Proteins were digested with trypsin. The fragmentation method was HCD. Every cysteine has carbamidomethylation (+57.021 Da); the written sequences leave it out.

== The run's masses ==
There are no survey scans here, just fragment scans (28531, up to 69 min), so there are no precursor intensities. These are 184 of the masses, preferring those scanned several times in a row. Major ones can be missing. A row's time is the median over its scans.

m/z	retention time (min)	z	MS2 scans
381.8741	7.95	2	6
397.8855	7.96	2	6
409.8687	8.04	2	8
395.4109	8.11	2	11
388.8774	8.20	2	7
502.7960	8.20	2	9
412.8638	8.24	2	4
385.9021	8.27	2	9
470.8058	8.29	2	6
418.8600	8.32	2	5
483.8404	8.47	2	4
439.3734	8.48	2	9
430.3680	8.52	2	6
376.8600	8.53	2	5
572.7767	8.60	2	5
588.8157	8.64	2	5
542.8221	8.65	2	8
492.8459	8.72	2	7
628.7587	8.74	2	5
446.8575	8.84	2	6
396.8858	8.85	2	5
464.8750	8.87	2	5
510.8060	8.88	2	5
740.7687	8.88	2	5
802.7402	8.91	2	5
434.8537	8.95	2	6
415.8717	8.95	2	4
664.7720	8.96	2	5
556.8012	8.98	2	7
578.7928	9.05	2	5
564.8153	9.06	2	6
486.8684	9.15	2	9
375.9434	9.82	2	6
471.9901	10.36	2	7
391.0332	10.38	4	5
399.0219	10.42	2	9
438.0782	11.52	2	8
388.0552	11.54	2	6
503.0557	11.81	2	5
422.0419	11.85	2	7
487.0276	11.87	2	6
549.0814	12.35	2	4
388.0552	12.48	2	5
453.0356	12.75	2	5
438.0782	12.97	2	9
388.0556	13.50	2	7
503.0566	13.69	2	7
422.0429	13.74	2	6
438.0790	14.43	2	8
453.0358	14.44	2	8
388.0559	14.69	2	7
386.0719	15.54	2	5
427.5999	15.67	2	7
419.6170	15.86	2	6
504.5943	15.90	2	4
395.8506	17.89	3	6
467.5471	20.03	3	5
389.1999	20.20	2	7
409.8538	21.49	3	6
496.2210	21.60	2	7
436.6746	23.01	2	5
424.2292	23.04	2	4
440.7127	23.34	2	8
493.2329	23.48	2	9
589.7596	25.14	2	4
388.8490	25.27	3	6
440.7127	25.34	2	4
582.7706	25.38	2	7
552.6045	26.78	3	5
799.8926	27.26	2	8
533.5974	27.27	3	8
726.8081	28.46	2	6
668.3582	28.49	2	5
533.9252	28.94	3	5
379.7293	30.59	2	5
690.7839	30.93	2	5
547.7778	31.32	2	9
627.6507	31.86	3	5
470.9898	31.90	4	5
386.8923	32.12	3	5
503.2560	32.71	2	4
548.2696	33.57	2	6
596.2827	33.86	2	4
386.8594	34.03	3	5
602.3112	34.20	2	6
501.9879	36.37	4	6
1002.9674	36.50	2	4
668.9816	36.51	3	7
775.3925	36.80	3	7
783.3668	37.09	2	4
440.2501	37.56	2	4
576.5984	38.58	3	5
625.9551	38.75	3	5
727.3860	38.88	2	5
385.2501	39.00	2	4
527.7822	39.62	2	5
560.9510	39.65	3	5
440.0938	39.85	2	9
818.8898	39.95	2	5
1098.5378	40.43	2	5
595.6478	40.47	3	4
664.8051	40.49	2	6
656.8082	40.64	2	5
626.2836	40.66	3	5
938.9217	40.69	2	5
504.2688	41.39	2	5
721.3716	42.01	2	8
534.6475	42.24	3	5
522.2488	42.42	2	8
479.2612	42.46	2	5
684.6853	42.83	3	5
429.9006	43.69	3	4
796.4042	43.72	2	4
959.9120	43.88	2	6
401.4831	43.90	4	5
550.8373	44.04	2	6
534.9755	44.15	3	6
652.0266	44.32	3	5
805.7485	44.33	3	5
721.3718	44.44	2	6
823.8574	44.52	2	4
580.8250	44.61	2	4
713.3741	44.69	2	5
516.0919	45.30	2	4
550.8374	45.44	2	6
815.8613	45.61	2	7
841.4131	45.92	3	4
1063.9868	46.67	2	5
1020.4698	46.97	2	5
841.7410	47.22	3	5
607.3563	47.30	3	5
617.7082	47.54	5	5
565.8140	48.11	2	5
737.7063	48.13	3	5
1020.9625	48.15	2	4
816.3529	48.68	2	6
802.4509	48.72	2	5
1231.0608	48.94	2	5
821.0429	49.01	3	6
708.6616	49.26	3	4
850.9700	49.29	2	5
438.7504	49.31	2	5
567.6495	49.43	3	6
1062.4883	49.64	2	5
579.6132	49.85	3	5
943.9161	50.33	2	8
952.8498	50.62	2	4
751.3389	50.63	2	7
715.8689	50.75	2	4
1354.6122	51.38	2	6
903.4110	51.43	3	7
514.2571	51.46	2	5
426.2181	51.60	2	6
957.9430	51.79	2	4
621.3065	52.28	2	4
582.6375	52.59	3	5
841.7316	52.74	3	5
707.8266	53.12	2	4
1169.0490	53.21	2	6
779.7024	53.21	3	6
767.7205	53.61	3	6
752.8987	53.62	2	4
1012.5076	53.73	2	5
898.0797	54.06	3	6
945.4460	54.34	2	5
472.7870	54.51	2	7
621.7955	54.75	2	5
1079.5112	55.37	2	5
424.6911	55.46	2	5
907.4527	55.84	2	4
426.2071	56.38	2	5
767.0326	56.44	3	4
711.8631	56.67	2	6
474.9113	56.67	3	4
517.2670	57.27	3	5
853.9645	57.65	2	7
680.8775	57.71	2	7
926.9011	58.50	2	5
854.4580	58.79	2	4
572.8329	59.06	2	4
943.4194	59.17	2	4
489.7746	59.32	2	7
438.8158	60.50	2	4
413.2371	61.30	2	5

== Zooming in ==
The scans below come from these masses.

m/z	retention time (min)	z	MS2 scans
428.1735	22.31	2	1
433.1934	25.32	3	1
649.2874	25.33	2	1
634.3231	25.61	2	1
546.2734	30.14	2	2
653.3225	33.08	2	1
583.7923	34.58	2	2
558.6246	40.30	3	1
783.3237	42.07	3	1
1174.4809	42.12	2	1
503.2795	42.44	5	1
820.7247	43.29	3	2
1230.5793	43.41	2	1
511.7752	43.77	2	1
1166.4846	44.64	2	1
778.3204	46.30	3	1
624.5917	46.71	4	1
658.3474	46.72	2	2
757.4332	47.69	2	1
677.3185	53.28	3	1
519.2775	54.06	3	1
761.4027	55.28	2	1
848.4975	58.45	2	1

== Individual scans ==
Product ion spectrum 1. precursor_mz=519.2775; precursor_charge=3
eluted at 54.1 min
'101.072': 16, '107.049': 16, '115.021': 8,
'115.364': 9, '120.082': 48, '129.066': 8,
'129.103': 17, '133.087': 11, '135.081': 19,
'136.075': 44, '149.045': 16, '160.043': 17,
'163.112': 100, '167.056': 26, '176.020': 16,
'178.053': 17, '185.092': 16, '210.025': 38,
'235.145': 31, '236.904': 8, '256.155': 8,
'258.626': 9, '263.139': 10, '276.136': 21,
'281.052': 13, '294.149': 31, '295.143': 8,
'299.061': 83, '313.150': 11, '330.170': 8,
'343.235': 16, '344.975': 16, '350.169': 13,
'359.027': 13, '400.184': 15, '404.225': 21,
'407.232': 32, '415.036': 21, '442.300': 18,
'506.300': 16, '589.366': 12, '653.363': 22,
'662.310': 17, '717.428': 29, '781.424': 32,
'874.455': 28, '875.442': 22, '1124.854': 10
Peak assignments: y2 +M(ox)K = 294.149, y3 +L = 407.232, y4 +V = 506.300, y5 +F = 653.363, y7 +GA = 781.424, b2 +VY = 263.139, b3 +S = 350.169, b6 +PSQ = 662.310, y1-H2O = 129.103, y2-H2O = 276.136, y3-CH4SO = 343.235, y4-CH4SO = 442.300, y5-CH4SO = 589.366, y7-CH4SO = 717.428, a2 = 235.145, int PSQ = 313.150, int SPSQ = 400.184, immonium Q = 101.072, immonium F = 120.082, immonium Y = 136.075
Possible peptides:
1. VYSPSQIGAFVLM(ox)K	very high

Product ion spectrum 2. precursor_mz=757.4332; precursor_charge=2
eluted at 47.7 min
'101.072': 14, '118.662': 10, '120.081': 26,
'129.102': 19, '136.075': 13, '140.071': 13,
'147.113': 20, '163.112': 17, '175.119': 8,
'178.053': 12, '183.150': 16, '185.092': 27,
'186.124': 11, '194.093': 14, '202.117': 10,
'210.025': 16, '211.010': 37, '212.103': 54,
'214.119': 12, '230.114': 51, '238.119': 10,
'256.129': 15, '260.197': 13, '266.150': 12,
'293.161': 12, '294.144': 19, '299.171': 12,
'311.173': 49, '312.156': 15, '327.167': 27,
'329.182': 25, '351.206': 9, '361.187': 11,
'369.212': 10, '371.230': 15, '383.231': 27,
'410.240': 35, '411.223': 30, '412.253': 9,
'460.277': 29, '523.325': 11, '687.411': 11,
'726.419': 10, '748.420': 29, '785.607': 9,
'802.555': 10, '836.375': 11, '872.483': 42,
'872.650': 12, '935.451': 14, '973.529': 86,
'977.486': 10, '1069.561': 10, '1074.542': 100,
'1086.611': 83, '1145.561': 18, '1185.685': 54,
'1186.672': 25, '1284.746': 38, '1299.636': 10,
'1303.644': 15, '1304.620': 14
Peak assignments: y1 +K = 147.113, y2 +L = 260.197, y4 +AE = 460.277, y6 +NL = 687.411, y8 +NA = 872.483, y9 +T = 973.529, y10 +L = 1086.611, y11 +V = 1185.685, y12 +V = 1284.746, b2 +QT = 230.114, b3 +V = 329.182, y1-H2O = 129.102, y3-H2O = 371.230, b2-H2O = 212.103, b3-H2O = 311.173, b3-NH3 = 312.156, b4-H2O = 410.240, b4-NH3 = 411.223, b5-H2O = 523.325, a1 = 101.072, a2 = 202.117, p-H2O++ = 748.420, int ANL = 299.171
Possible peptides:
1. QTVVLTNANLAELK	very high

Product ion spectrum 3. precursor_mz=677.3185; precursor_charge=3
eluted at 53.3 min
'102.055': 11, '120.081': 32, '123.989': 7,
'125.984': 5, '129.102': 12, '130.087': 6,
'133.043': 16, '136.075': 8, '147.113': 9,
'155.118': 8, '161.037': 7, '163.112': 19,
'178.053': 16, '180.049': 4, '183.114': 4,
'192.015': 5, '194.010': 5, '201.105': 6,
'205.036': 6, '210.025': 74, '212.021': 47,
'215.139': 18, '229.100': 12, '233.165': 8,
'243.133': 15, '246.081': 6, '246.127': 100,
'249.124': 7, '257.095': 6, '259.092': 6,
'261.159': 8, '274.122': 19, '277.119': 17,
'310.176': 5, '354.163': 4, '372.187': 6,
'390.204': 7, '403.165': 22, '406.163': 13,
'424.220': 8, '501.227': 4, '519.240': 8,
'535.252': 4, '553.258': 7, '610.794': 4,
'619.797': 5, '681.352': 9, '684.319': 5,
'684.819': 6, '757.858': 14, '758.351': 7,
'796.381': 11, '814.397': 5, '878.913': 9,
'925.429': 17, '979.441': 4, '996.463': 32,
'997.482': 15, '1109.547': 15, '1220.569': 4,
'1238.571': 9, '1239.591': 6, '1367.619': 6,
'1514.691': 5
Peak assignments: y1 +K = 147.113, y2 +Y = 310.176, y3 +N = 424.220, y4 +E = 553.258, y5 +K = 681.352, y6 +D = 796.381, y7 +E = 925.429, y8 +A = 996.463, y9 +L = 1109.547, y10 +E = 1238.571, y10++ = 619.797, y11 +E = 1367.619, y11++ = 684.319, y12 +F = 1514.691, y12++ = 757.858, y13++ +L = 814.397, y14++ +E = 878.913, b2 +CL = 274.122, b3 +E = 403.165, y1-H2O = 129.102, y1-NH3 = 130.087, y4-H2O = 535.252, y8-NH3 = 979.441, y10-H2O = 1220.569, y10-H2O++ = 610.794, a1 = 133.043, a2 = 246.127, int LE-CO = 215.139, int LF-CO = 233.165, int LE = 243.133, int FE-CO = 249.124, int EE = 259.092, int LF = 261.159, int FE = 277.119, int KEN = 372.187, int ELF = 390.204, int FEE = 406.163, immonium E = 102.055, immonium F = 120.081, immonium Y = 136.075, y11++ isotope = 684.819
Possible peptides:
1. CLELFEELAEDKENYK	very high

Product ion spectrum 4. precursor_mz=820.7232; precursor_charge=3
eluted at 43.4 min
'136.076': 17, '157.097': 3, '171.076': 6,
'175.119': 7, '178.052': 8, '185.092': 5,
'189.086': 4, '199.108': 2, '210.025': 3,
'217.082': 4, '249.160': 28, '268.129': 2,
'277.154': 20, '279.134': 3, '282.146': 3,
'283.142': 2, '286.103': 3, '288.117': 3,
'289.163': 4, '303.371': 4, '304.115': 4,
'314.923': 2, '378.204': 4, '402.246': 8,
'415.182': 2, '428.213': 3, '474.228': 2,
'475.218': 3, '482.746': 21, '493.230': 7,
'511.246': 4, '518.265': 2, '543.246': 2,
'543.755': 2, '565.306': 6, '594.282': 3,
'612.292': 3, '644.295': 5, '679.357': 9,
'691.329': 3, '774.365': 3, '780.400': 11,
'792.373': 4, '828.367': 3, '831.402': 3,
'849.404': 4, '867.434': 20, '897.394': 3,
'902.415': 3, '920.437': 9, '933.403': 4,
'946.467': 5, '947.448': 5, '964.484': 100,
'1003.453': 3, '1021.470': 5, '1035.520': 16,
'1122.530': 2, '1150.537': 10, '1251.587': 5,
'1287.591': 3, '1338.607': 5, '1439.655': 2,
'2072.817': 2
Peak assignments: y1 +R = 175.119, y2 +N = 289.163, y3 +L = 402.246, y4 +Y = 565.306, y5 +N = 679.357, y6 +T = 780.400, y7 +S = 867.434, y8 +P = 964.484, y8++ = 482.746, y9 +A = 1035.520, y9++ = 518.265, y10 +D = 1150.537, y11 +T = 1251.587, y12 +S = 1338.607, y13 +T = 1439.655, b2 +IY = 277.154, b3 +T = 378.204, b4 +D = 493.230, b6 +PT = 691.329, b7 +T = 792.373, b8 +G = 849.404, b9 +A = 920.437, b10 +T = 1021.470, b11 +T = 1122.530, y8-H2O = 946.467, y8-NH3 = 947.448, y8-NH3++ = 474.228, b4-H2O = 475.218, b7-H2O = 774.365, b8-H2O = 831.402, b9-H2O = 902.415, a2 = 249.160, int PS-CO = 157.097, int TS-H2O = 171.076, int PS = 185.092, int TS = 189.086, int PT = 199.108, int TD = 217.082, int STD-H2O = 286.103, int TDA = 288.117, int STD = 304.115, int TDPT = 415.182, int PTTGA = 428.213, immonium Y = 136.076
Possible peptides:
1. IYTDPTTGATTSTDAPSTNYLNR	very high

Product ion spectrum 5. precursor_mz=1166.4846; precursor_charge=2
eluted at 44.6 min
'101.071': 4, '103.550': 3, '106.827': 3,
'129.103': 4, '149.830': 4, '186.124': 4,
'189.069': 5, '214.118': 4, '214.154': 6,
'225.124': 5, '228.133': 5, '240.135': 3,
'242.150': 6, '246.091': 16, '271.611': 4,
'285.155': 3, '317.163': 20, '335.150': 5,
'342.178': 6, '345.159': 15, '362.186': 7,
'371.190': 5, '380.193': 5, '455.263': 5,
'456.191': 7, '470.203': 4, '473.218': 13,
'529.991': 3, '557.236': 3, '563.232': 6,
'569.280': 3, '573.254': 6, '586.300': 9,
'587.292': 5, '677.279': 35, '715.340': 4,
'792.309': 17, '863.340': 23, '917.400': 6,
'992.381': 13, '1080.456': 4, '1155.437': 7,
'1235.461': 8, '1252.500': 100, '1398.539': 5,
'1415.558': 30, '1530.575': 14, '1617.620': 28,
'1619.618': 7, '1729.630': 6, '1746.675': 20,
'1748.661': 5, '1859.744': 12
Peak assignments: y2 +CR = 335.150, y4 +NN = 563.232, y5 +N = 677.279, y6 +D = 792.309, y7 +A = 863.340, y8 +E = 992.381, y9 +Y = 1155.437, y10 +P = 1252.500, y11 +Y = 1415.558, y12 +D = 1530.575, y13 +S = 1617.620, y14 +E = 1746.675, y15 +L = 1859.744, b2 +MG = 189.069, b3 +G = 246.091, b4 +V = 345.159, b5 +Q = 473.218, b6 +L = 586.300, b7 +E = 715.340, b9 +SD = 917.400, b10 +Y = 1080.456, y10-NH3 = 1235.461, y11-NH3 = 1398.539, y14-NH3 = 1729.630, b5-NH3 = 456.191, b6-NH3 = 569.280, a4 = 317.163, int GGV = 214.118, int QL-CO = 214.154, int VQ = 228.133, int QL = 242.150, int GVQ = 285.155, int GGVQ = 342.178, int QLE = 371.190, immonium Q = 101.071
Possible peptides:
1. MGGVQLESDYPYEADNNNCR	very high

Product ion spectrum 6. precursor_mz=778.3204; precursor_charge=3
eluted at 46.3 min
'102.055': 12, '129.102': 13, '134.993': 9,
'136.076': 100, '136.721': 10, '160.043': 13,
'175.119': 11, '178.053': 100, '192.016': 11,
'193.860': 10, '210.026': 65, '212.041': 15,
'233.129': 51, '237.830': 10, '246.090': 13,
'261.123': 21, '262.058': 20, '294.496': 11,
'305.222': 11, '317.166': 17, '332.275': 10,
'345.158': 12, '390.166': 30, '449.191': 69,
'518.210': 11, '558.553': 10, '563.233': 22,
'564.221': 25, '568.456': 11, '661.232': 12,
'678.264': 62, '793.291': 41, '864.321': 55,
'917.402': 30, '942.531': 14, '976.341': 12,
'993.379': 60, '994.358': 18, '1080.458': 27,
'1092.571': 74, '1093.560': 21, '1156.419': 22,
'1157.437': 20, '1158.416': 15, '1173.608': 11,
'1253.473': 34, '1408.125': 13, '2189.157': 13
Relative to scan 5, this peptide measures about 0.98 Da heavier. The peaks in common include scan 5's b3, b4, b9 and b10. Moved by the same mass: that scan's y4 to 564.221, y5 to 678.264, y6 to 793.291, y7 to 864.321, y8 to 993.379.
Peak assignments: y1 +R = 175.119, y3 +NC = 449.191, y4 +N(deam) = 564.221, y5 +N = 678.264, y6 +D = 793.291, y7 +A = 864.321, y8 +E = 993.379, y9 +Y = 1156.419, y10 +P = 1253.473, b3 +MGG = 246.090, b4 +V = 345.158, b9 = 917.402, b10 +Y = 1080.458, y5-NH3 = 661.232, y8-NH3 = 976.341, a4 = 317.166, int YP-CO = 233.129, int YP = 261.123, int PYE = 390.166, immonium E = 102.055, immonium Y = 136.076
Possible peptides:
1. MGGVQLESDYPYEADNN(deam)NCR	moderate
2. MGGVQLESDYPYEADN(deam)NNCR	very low
The site of the modification is ambiguous.

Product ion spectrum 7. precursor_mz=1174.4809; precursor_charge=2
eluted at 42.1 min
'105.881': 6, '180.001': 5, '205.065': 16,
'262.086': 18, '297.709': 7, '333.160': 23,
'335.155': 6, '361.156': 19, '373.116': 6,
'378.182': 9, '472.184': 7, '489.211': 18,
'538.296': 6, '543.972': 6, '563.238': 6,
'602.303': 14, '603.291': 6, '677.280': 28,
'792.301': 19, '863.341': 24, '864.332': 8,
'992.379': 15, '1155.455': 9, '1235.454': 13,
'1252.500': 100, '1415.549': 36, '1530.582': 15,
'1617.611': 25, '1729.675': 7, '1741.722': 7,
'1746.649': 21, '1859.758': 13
Relative to scan 5, the neutral mass is about 15.99 Da heavier. Recurring here: that scan's y8, y9, y10, y11, y12, y13, y14 and y15. Shifted by that mass: that scan's b2 to 205.065, b3 to 262.086, b4 to 361.156, b5 to 489.211, b6 to 602.303.
Peak assignments: y2 +CR = 335.155, y4 +NN = 563.238, y5 +N = 677.280, y6 +D = 792.301, y7 +A = 863.341, y8 +E = 992.379, y9 +Y = 1155.455, y10 +P = 1252.500, y11 +Y = 1415.549, y12 +D = 1530.582, y13 +S = 1617.611, y14 +E = 1746.649, y15 +L = 1859.758, b2 +M(ox)G = 205.065, b3 +G = 262.086, b4 +V = 361.156, b5 +Q = 489.211, b6 +L = 602.303, y10-NH3 = 1235.454, b5-NH3 = 472.184, b6-CH4SO = 538.296, a4 = 333.160
Possible peptides:
1. M(ox)GGVQLESDYPYEADNNNCR	very high

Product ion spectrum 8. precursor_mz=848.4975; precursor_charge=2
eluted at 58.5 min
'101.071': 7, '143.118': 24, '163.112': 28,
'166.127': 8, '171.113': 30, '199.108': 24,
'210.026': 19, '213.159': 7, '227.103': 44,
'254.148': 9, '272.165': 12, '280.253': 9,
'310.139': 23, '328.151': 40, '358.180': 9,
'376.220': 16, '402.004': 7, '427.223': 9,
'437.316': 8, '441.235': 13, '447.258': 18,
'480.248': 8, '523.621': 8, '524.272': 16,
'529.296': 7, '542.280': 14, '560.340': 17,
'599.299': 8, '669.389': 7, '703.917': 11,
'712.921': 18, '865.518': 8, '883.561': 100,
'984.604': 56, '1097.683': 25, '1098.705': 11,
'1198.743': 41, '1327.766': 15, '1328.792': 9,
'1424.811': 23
Peak assignments: y3 +TQK = 376.220, y4 +A = 447.258, y5 +L = 560.340, y8 +PLI = 883.561, y9 +T = 984.604, y10 +L = 1097.683, y11 +T = 1198.743, y12 +E = 1327.766, y13 +P = 1424.811, y13++ = 712.921, b2 +GL = 171.113, b3 +T = 272.165, b6 +PET = 599.299, y13-H2O++ = 703.917, b3-H2O = 254.148, b5-H2O = 480.248, a2 = 143.118, int TP = 199.108, int PE = 227.103, int TPE-H2O = 310.139, int TPE = 328.151, int LTPE = 441.235, int PETLT = 542.280, immonium Q = 101.071
Possible peptides:
1. GLTPETLTPLILATQK	very high

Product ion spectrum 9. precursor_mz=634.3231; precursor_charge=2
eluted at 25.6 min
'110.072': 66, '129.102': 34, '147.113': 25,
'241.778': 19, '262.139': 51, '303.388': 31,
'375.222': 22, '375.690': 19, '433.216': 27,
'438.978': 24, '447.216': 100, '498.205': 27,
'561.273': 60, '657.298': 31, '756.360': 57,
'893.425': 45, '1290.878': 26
Peak assignments: y1 +K = 147.113, y2 +D = 262.139, y3 +I = 375.222, b6 = 657.298, b7 +V = 756.360, b8 +H = 893.425, b8++ = 447.216, b10++ +ID = 561.273, y1-H2O = 129.102, immonium H = 110.072
Possible peptides:
1. GGRQEEVHIDK	very high

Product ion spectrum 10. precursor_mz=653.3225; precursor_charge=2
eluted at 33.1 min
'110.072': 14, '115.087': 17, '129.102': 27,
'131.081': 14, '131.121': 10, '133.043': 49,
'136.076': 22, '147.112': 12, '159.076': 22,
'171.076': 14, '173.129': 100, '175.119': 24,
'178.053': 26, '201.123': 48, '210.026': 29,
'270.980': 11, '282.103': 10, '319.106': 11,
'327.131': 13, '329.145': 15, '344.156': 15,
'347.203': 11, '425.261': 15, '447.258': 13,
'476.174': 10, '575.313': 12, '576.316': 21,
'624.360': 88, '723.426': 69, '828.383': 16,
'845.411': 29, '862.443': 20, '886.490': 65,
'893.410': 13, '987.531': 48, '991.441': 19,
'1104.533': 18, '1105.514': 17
Peak assignments: y1 +R = 175.119, y3 +HL = 425.261, y6 +GAA = 624.360, y7 +V = 723.426, y8 +Y = 886.490, y9 +T = 987.531, b2 +SA = 159.076, b3 +C = 319.106, a2 = 131.081, immonium H = 110.072, immonium C(cam) = 133.043, immonium Y = 136.076
Possible peptides:
1. SACTYVGAAHLR	very high
Likely interfering peptide: SILYDEHSVNK (2+, m/z 652.83): y1 = 147.112, b2 = 201.123, y4 = 447.258, y7 = 828.383, y8 = 991.441, y9 = 1104.533

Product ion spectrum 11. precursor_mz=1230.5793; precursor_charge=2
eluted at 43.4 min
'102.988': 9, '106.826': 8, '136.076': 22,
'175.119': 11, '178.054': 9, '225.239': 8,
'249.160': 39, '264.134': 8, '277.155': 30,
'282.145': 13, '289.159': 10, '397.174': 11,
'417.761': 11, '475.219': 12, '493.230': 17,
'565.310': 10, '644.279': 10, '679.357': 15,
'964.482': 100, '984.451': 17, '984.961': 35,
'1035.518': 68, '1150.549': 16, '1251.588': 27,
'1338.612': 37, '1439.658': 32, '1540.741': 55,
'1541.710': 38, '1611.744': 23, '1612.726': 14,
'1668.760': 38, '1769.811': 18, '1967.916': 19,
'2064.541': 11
Same neutral mass as scan 4, in a different charge state and at about the same time. Shared peaks include scan 4's y4, y5, y8, y9, y10, y11, y12 and y13.
Peak assignments: y1 +R = 175.119, y2 +N = 289.159, y4 +YL = 565.310, y5 +N = 679.357, y8 +PST = 964.482, y9 +A = 1035.518, y10 +D = 1150.549, y11 +T = 1251.588, y12 +S = 1338.612, y13 +T = 1439.658, y14 +T = 1540.741, y15 +A = 1611.744, y16 +G = 1668.760, y17 +T = 1769.811, y19 +PT = 1967.916, y19++ = 984.451, b2 +IY = 277.155, b4 +TD = 493.230, b4-H2O = 475.219, a2 = 249.160, immonium Y = 136.076, y19++ isotope = 984.961
Possible peptides:
1. IYTDPTTGATTSTDAPSTNYLNR	very high

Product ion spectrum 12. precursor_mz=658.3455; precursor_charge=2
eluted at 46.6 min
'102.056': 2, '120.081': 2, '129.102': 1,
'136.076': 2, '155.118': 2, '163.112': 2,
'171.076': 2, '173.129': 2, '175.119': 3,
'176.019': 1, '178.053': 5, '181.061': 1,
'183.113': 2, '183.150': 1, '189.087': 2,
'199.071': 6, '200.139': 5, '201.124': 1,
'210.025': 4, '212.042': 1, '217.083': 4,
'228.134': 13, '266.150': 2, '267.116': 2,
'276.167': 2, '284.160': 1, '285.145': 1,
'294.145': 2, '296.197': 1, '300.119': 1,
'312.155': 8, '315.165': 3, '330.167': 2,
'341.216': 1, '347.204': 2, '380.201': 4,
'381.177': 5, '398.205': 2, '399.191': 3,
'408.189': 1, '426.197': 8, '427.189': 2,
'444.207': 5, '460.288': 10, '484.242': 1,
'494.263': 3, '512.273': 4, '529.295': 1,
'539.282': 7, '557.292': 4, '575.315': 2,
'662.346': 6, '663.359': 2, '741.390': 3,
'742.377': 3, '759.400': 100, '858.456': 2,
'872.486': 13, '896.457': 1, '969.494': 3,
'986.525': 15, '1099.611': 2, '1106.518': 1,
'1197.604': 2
Peak assignments: y1 +R = 175.119, y2 +T = 276.167, y3 +A = 347.204, y4 +L = 460.288, y5 +D = 575.315, y6 +S = 662.346, y7 +P = 759.400, y7++ = 380.201, y8 +L = 872.486, y9 +N = 986.525, y10 +L = 1099.611, b2 +ES = 217.083, b3 +L = 330.167, b4 +N = 444.207, b5 +L = 557.292, b9 = 969.494, y7-NH3 = 742.377, b2-H2O = 199.071, b3-H2O = 312.155, b4-H2O = 426.197, b5-H2O = 539.282, a1 = 102.056, a2 = 189.087, a5 = 529.295, int SL-CO = 173.129, int SL-H2O = 183.113, int LN-CO = 200.139, int SL = 201.124, int LN = 228.134, int PSD = 300.119, int SLN = 315.165, int LNL = 341.216, int PSDLA = 484.242
Possible peptides:
1. ESLNLPSDLATR	very high

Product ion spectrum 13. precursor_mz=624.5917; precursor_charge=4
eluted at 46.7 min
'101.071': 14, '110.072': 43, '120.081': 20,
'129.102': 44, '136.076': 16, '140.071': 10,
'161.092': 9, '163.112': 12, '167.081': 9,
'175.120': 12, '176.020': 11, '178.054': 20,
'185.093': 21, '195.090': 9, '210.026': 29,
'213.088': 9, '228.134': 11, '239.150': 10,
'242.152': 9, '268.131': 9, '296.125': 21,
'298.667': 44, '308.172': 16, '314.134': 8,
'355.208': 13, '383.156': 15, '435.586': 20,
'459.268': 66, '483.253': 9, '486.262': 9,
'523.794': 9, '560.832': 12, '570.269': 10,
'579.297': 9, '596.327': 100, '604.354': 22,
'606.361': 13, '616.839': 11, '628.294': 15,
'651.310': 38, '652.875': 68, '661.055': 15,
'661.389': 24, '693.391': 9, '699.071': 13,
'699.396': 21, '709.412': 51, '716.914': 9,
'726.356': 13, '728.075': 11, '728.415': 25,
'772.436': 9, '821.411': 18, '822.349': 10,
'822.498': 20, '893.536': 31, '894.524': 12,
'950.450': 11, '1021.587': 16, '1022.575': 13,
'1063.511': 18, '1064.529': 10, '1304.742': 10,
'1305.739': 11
Peak assignments: y1 +R = 175.120, y4 +GLN = 459.268, y5 +H = 596.327, y5++ = 298.667, y6 +I = 709.412, y6++ = 355.208, y7 +L = 822.498, y8 +A = 893.536, y9 +Q = 1021.587, y10++ +V = 560.832, y11++ +S = 604.354, y12 +P = 1304.742, y12++ = 652.875, y12+++ = 435.586, y13++ +K = 716.914, y18+++ = 661.055, y19+++ +N = 699.071, y20+++ +S = 728.075, b2 +(pyro)-QT = 213.088, b3 +T = 314.134, b6 +SNL = 628.294, b10 = 1063.511, y5-NH3 = 579.297, y14-NH3++ = 772.436, b3-H2O = 296.125, b4-H2O = 383.156, a2 = 185.093, int GH = 195.090, int NL = 228.134, int LQ = 242.152, int LGH = 308.172, int PSVQA = 483.253, immonium Q = 101.071, immonium H = 110.072, y18+++ isotope = 661.389, y20+++ isotope = 728.415, y12 isotope = 1305.739
Possible peptides:
1. (pyro)-QTTSNLGHLQKPSVQALIHGLNR	very high

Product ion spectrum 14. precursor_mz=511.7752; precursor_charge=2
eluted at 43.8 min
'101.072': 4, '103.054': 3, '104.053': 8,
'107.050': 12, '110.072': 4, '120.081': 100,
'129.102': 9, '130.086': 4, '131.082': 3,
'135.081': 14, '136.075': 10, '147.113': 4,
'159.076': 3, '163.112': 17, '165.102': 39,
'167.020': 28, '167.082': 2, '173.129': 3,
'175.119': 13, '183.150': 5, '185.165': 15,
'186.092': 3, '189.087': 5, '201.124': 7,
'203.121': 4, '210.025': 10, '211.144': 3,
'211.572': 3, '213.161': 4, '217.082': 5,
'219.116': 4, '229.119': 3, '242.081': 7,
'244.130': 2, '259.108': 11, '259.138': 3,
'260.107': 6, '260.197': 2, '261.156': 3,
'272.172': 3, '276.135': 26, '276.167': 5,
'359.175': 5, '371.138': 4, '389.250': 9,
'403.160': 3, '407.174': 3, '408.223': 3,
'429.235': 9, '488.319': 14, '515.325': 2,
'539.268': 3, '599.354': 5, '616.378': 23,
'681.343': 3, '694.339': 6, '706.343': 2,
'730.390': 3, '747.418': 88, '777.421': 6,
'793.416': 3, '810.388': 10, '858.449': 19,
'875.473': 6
Peak assignments: y1 +R = 175.119, y2 +T = 276.167, y3 +L = 389.250, y4 +V = 488.319, y5 +Q = 616.378, y6 +M = 747.418, y7 +Q = 875.473, b2 +FQ = 276.135, b3 +M = 407.174, y2-NH3 = 259.138, y5-NH3 = 599.354, y6-NH3 = 730.390, y7-NH3 = 858.449, y7-H2O++ = 429.235, b2-NH3 = 259.108, int VL-CO = 185.165, int VL = 213.161, int QM = 260.107, int MQV = 359.175, immonium Q = 101.072, immonium M = 104.053, immonium F = 120.081
Possible peptides:
1. FQMQVLTR	very high

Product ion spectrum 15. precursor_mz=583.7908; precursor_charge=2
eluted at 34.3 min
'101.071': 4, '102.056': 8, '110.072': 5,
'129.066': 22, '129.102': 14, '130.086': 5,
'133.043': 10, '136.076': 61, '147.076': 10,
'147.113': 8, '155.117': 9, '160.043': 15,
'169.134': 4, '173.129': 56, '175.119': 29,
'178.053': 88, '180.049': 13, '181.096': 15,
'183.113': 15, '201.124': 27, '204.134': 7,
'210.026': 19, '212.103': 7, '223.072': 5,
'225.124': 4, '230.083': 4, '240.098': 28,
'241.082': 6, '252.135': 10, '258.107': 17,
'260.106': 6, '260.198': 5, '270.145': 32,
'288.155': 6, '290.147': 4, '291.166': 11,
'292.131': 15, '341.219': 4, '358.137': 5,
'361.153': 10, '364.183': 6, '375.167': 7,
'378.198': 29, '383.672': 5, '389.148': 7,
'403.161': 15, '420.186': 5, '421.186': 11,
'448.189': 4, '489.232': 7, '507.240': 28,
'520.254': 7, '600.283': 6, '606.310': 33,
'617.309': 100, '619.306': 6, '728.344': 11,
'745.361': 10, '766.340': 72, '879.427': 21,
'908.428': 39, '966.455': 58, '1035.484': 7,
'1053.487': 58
Peak assignments: y1 +K = 147.113, y2 +G = 204.134, y3 +S = 291.166, y4 +S = 378.198, y5 +E = 507.240, y6 +V = 606.310, y7 +C = 766.340, y7++ = 383.672, y8 +L = 879.427, y9 +S = 966.455, y10 +S = 1053.487, b2 +IS = 201.124, b3 +S = 288.155, y1-H2O = 129.102, y1-NH3 = 130.086, y5-H2O = 489.232, y10-H2O = 1035.484, b2-H2O = 183.113, b3-H2O = 270.145, a2 = 173.129, int CV = 260.106, int SLC = 361.153, int CVE = 389.148, int SSLC = 448.189, immonium E = 102.056, immonium C(cam) = 133.043
Possible peptides:
1. ISSLCVESSGK	very high

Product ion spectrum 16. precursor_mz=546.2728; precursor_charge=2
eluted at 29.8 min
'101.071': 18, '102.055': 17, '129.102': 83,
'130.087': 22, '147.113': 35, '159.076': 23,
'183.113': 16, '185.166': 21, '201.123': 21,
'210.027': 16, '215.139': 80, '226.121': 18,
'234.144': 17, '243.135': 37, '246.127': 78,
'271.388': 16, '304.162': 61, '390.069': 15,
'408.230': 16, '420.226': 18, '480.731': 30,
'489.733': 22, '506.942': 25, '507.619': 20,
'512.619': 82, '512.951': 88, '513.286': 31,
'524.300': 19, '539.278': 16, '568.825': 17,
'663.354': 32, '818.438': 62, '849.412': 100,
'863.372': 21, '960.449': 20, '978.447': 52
Peak assignments: y1 +K = 147.113, y2 +S = 234.144, y3 +W = 420.226, y5 +KD = 663.354, y7 +AD = 849.412, y8 +E = 978.447, y8++ = 489.733, b2 +IE = 243.135, y1-H2O = 129.102, y1-NH3 = 130.087, y8-H2O = 960.449, y8-H2O++ = 480.731, b5-H2O = 539.278, a2 = 215.139, immonium E = 102.055
Possible peptides:
1. IEADKDWSK	very high

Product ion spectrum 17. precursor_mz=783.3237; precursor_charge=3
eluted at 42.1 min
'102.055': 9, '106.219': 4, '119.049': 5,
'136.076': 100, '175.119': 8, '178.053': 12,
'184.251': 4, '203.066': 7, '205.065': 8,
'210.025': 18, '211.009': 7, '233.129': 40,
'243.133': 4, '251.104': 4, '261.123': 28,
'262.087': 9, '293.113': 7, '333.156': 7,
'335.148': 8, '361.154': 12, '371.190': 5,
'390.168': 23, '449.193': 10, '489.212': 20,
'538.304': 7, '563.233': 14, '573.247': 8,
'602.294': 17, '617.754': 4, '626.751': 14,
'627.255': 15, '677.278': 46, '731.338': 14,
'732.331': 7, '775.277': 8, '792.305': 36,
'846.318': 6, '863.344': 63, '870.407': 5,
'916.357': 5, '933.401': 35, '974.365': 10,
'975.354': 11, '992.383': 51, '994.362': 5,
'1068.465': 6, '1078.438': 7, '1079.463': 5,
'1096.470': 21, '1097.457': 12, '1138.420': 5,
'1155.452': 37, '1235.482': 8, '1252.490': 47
Same neutral mass as scan 7, at another charge and at about the same time. Recurring here: scan 7's y2, y4, y5, y6, y7, y8, y9 and y10.
Peak assignments: y1 +R = 175.119, y2 +C = 335.148, y3 +N = 449.193, y4 +N = 563.233, y5 +N = 677.278, y6 +D = 792.305, y7 +A = 863.344, y8 +E = 992.383, y9 +Y = 1155.452, y10 +P = 1252.490, y10++ = 626.751, b2 +M(ox)G = 205.065, b3 +G = 262.087, b4 +V = 361.154, b5 +Q = 489.212, b6 +L = 602.294, b7 +E = 731.338, b9 +SD = 933.401, b10 +Y = 1096.470, y6-NH3 = 775.277, y7-NH3 = 846.318, y8-H2O = 974.365, y8-NH3 = 975.354, y9-NH3 = 1138.420, y10-NH3 = 1235.482, y10-H2O++ = 617.754, b9-NH3 = 916.357, b10-H2O = 1078.438, a4 = 333.156, a10 = 1068.465, int SD = 203.066, int YP-CO = 233.129, int LE = 243.133, int YP = 261.123, int YE = 293.113, int QLE = 371.190, int PYE = 390.168, immonium E = 102.055, immonium Y = 136.076, y10++ isotope = 627.255
Possible peptides:
1. M(ox)GGVQLESDYPYEADNNNCR	very high

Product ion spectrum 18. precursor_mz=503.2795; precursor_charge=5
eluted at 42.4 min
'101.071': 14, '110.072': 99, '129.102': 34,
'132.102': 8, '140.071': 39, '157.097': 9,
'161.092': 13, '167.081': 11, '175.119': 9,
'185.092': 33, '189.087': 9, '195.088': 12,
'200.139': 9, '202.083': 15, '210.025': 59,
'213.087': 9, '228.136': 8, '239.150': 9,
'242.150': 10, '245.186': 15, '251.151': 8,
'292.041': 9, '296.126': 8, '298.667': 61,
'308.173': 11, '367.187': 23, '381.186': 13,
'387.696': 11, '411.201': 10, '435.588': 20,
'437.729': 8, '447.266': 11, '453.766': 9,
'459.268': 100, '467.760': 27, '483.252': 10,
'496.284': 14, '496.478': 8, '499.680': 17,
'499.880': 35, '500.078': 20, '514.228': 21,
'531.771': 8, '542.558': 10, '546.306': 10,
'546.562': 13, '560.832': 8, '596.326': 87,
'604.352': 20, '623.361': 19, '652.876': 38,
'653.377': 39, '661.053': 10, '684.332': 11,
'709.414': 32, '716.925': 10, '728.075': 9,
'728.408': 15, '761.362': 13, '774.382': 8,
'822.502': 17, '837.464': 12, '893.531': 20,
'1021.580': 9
Compared with scan 13, this peptide measures about 17.02 Da heavier. Recurring here: that scan's y9, y10++, y11++, y12++, y12+++, y13++, y18+++ and y20+++.
Peak assignments: y1 +R = 175.119, y4 +GLN = 459.268, y5 +H = 596.326, y5++ = 298.667, y6 +I = 709.414, y7 +L = 822.502, y8 +A = 893.531, y8++ = 447.266, y9 +Q = 1021.580, y10++ +V = 560.832, y11++ +S = 604.352, y12++ +P = 652.876, y12+++ = 435.588, y13++ +K = 716.925, y17+++ = 623.361, y18+++ +L = 661.053, y20+++ +SN = 728.075, b2-NH3 = 213.087, b5-H2O = 514.228, b7-H2O = 684.332, b8-H2O++ = 411.201, b10-H2O++ = 531.771, a1 = 101.071, p-H2O^5 = 499.680, p-NH3^5 = 499.880, int PS-CO = 157.097, int TS-CO = 161.092, int PS-H2O = 167.081, int PS = 185.092, int TS = 189.087, int GH = 195.088, int NL-CO = 200.139, int SN = 202.083, int NL = 228.136, int LQ = 242.150, int HL = 251.151, int LGH = 308.173, immonium H = 110.072, p-NH3^5 isotope = 500.078, y12++ isotope = 653.377, y20+++ isotope = 728.408
Possible peptides:
1. QTTSNLGHLQKPSVQALIHGLNR	very high

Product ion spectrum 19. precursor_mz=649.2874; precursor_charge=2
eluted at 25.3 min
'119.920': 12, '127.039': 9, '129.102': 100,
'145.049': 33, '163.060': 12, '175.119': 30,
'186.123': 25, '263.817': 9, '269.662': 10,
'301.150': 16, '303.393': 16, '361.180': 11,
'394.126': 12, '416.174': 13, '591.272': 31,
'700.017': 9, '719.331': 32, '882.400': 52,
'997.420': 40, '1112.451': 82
Peak assignments: y1 +R = 175.119, y3 +AD = 361.180, y5 +TE = 591.272, y6 +Q = 719.331, y7 +Y = 882.400, y8 +D = 997.420, y9 +D = 1112.451, b2 +GK = 186.123, b3 +D = 301.150, b4 +D = 416.174, int DDY = 394.126
Possible peptides:
1. GKDDYQTEADR	very high

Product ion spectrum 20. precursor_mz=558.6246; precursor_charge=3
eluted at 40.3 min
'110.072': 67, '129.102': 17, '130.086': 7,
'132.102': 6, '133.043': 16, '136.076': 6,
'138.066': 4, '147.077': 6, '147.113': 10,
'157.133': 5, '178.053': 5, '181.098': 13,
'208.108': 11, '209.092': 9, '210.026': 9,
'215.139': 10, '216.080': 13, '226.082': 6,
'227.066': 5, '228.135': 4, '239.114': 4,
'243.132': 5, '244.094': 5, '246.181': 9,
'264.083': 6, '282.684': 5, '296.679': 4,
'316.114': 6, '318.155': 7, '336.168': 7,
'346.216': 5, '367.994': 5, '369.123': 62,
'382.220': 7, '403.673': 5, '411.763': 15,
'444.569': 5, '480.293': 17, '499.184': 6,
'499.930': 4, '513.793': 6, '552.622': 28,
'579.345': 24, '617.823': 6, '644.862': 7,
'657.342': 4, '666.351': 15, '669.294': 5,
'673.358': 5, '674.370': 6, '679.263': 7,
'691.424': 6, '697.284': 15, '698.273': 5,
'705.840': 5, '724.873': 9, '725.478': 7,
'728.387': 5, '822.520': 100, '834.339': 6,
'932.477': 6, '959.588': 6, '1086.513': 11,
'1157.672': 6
Peak assignments: y1 +L = 132.102, y6 = 725.478, y7 +P = 822.520, y7++ = 411.763, y8 +H = 959.588, y8++ = 480.293, y10 +PT = 1157.672, y10++ = 579.345, y11++ +M = 644.862, y12++ +C = 724.873, b2-H2O = 208.108, b2-NH3 = 209.092, b3-NH3 = 369.123, b4-H2O = 499.184, b6-H2O = 697.284, b6-NH3 = 698.273, b7-H2O = 834.339, p-H2O+++ = 552.622, int TH = 239.114, int PTH-H2O = 318.155, int PTH = 336.168, int PQR = 382.220, int PQRPLV = 691.424, immonium H = 110.072, immonium C(cam) = 133.043
Possible peptides:
1. QPCMPTHPQRPLVL	very high

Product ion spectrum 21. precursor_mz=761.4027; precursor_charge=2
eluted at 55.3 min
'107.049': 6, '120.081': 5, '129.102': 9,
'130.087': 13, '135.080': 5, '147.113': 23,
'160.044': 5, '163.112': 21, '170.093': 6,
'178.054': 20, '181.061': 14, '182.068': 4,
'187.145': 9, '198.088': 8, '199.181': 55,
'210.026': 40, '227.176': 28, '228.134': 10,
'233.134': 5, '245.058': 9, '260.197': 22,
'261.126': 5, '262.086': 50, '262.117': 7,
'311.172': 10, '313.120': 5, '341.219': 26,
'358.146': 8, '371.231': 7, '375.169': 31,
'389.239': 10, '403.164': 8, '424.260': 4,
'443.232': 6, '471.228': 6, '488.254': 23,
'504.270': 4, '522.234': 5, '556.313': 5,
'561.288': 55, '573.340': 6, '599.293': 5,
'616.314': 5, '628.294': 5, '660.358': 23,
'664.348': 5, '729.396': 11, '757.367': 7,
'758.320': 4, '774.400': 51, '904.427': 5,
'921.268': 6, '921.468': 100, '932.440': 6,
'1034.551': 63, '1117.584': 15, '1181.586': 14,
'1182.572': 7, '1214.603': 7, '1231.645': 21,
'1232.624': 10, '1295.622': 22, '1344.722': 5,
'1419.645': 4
Peak assignments: y1 +K = 147.113, y2 +I = 260.197, y3 +E = 389.239, y4 +D = 504.270, y5 +G = 561.288, y6 +V = 660.358, y7 +N = 774.400, y8 +F = 921.468, y9 +L = 1034.551, y10 +M(ox) = 1181.586, y11 +N = 1295.622, b2 +IL = 227.176, b3 +N = 341.219, b4 +M(ox) = 488.254, y1-H2O = 129.102, y1-NH3 = 130.087, y3-H2O = 371.231, y7-NH3 = 757.367, y10-CH4SO = 1117.584, y12-CH4SO = 1344.722, b4-NH3 = 471.228, a2 = 199.181, int LN = 228.134, int M(ox)L-CO = 233.134, int M(ox)L = 261.126, int NM(ox) = 262.086, int FN = 262.117, int LNM(ox) = 375.169, immonium F = 120.081
Possible peptides:
1. ILNM(ox)LFNVGDEIK	very high

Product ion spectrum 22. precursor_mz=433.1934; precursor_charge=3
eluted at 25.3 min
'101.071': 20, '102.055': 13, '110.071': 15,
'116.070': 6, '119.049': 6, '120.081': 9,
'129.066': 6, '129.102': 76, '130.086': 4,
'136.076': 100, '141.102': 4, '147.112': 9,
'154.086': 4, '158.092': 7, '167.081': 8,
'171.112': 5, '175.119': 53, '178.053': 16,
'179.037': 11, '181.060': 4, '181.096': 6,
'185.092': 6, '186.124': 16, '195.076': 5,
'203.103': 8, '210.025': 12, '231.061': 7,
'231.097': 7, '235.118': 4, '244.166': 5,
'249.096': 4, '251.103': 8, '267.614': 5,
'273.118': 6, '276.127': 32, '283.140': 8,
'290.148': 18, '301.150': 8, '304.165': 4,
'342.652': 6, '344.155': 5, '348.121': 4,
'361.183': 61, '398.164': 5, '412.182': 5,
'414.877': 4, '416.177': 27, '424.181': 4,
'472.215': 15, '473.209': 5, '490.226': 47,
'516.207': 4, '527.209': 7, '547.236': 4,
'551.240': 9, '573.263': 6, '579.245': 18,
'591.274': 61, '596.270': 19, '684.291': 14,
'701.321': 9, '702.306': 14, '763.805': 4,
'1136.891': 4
The same neutral mass as scan 19, in a different charge state and at about the same time. Shared peaks include that scan's b2, b3, b4, y1, y3 and y5.
Peak assignments: y1 +R = 175.119, y2 +D = 290.148, y3 +A = 361.183, y3++ = 181.096, y4 +E = 490.226, y5 +T = 591.274, b2 +GK = 186.124, b3 +D = 301.150, b4 +D = 416.177, b5 +Y = 579.245, y1-NH3 = 158.092, y2-NH3 = 273.118, y3-NH3 = 344.155, y4-H2O = 472.215, y5-H2O = 573.263, y6-H2O = 701.321, y6-NH3 = 702.306, b3-H2O = 283.140, b4-H2O = 398.164, int TE-CO = 203.103, int DD = 231.061, int TE = 231.097, immonium Q = 101.071, immonium E = 102.055, immonium Y = 136.076
Possible peptides:
1. GKDDYQTEADR	very high

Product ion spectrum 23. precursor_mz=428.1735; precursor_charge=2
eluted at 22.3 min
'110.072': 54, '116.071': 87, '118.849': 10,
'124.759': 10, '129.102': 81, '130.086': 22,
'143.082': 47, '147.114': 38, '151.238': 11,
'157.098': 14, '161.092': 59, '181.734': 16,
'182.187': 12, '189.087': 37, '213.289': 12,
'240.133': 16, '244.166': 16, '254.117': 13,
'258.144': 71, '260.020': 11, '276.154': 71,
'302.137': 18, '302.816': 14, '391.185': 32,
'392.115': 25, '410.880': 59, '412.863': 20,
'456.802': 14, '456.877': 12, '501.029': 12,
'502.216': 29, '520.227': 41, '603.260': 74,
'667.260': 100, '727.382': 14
Peak assignments: y1 +K = 147.114, y2 +E = 276.154, y3 +D = 391.185, y4 +E = 520.227, y5 +M(ox) = 667.260, b2 +ST = 189.087, y1-H2O = 129.102, y1-NH3 = 130.086, y2-H2O = 258.144, y4-H2O = 502.216, y5-CH4SO = 603.260, a2 = 161.092, int M(ox)ED = 392.115
Possible peptides:
1. STM(ox)EDEK	very high

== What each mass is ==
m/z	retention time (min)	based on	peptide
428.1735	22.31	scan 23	STM(ox)EDEK
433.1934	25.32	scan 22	GKDDYQTEADR
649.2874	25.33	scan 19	GKDDYQTEADR
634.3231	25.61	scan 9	GGRQEEVHIDK
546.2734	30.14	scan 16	IEADKDWSK
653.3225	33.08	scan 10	SACTYVGAAHLR
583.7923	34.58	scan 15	ISSLCVESSGK
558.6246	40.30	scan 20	QPCMPTHPQRPLVL
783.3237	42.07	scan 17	M(ox)GGVQLESDYPYEADNNNCR
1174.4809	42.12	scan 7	M(ox)GGVQLESDYPYEADNNNCR
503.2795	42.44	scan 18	QTTSNLGHLQKPSVQALIHGLNR
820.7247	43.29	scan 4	IYTDPTTGATTSTDAPSTNYLNR
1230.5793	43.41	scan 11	IYTDPTTGATTSTDAPSTNYLNR
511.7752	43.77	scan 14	FQMQVLTR
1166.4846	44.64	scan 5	MGGVQLESDYPYEADNNNCR
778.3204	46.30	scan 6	MGGVQLESDYPYEADNN(deam)NCR (site uncertain)
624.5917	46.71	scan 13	(pyro)-QTTSNLGHLQKPSVQALIHGLNR
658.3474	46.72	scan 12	ESLNLPSDLATR
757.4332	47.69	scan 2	QTVVLTNANLAELK
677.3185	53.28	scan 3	CLELFEELAEDKENYK
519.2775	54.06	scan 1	VYSPSQIGAFVLM(ox)K
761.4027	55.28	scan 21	ILNM(ox)LFNVGDEIK
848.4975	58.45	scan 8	GLTPETLTPLILATQK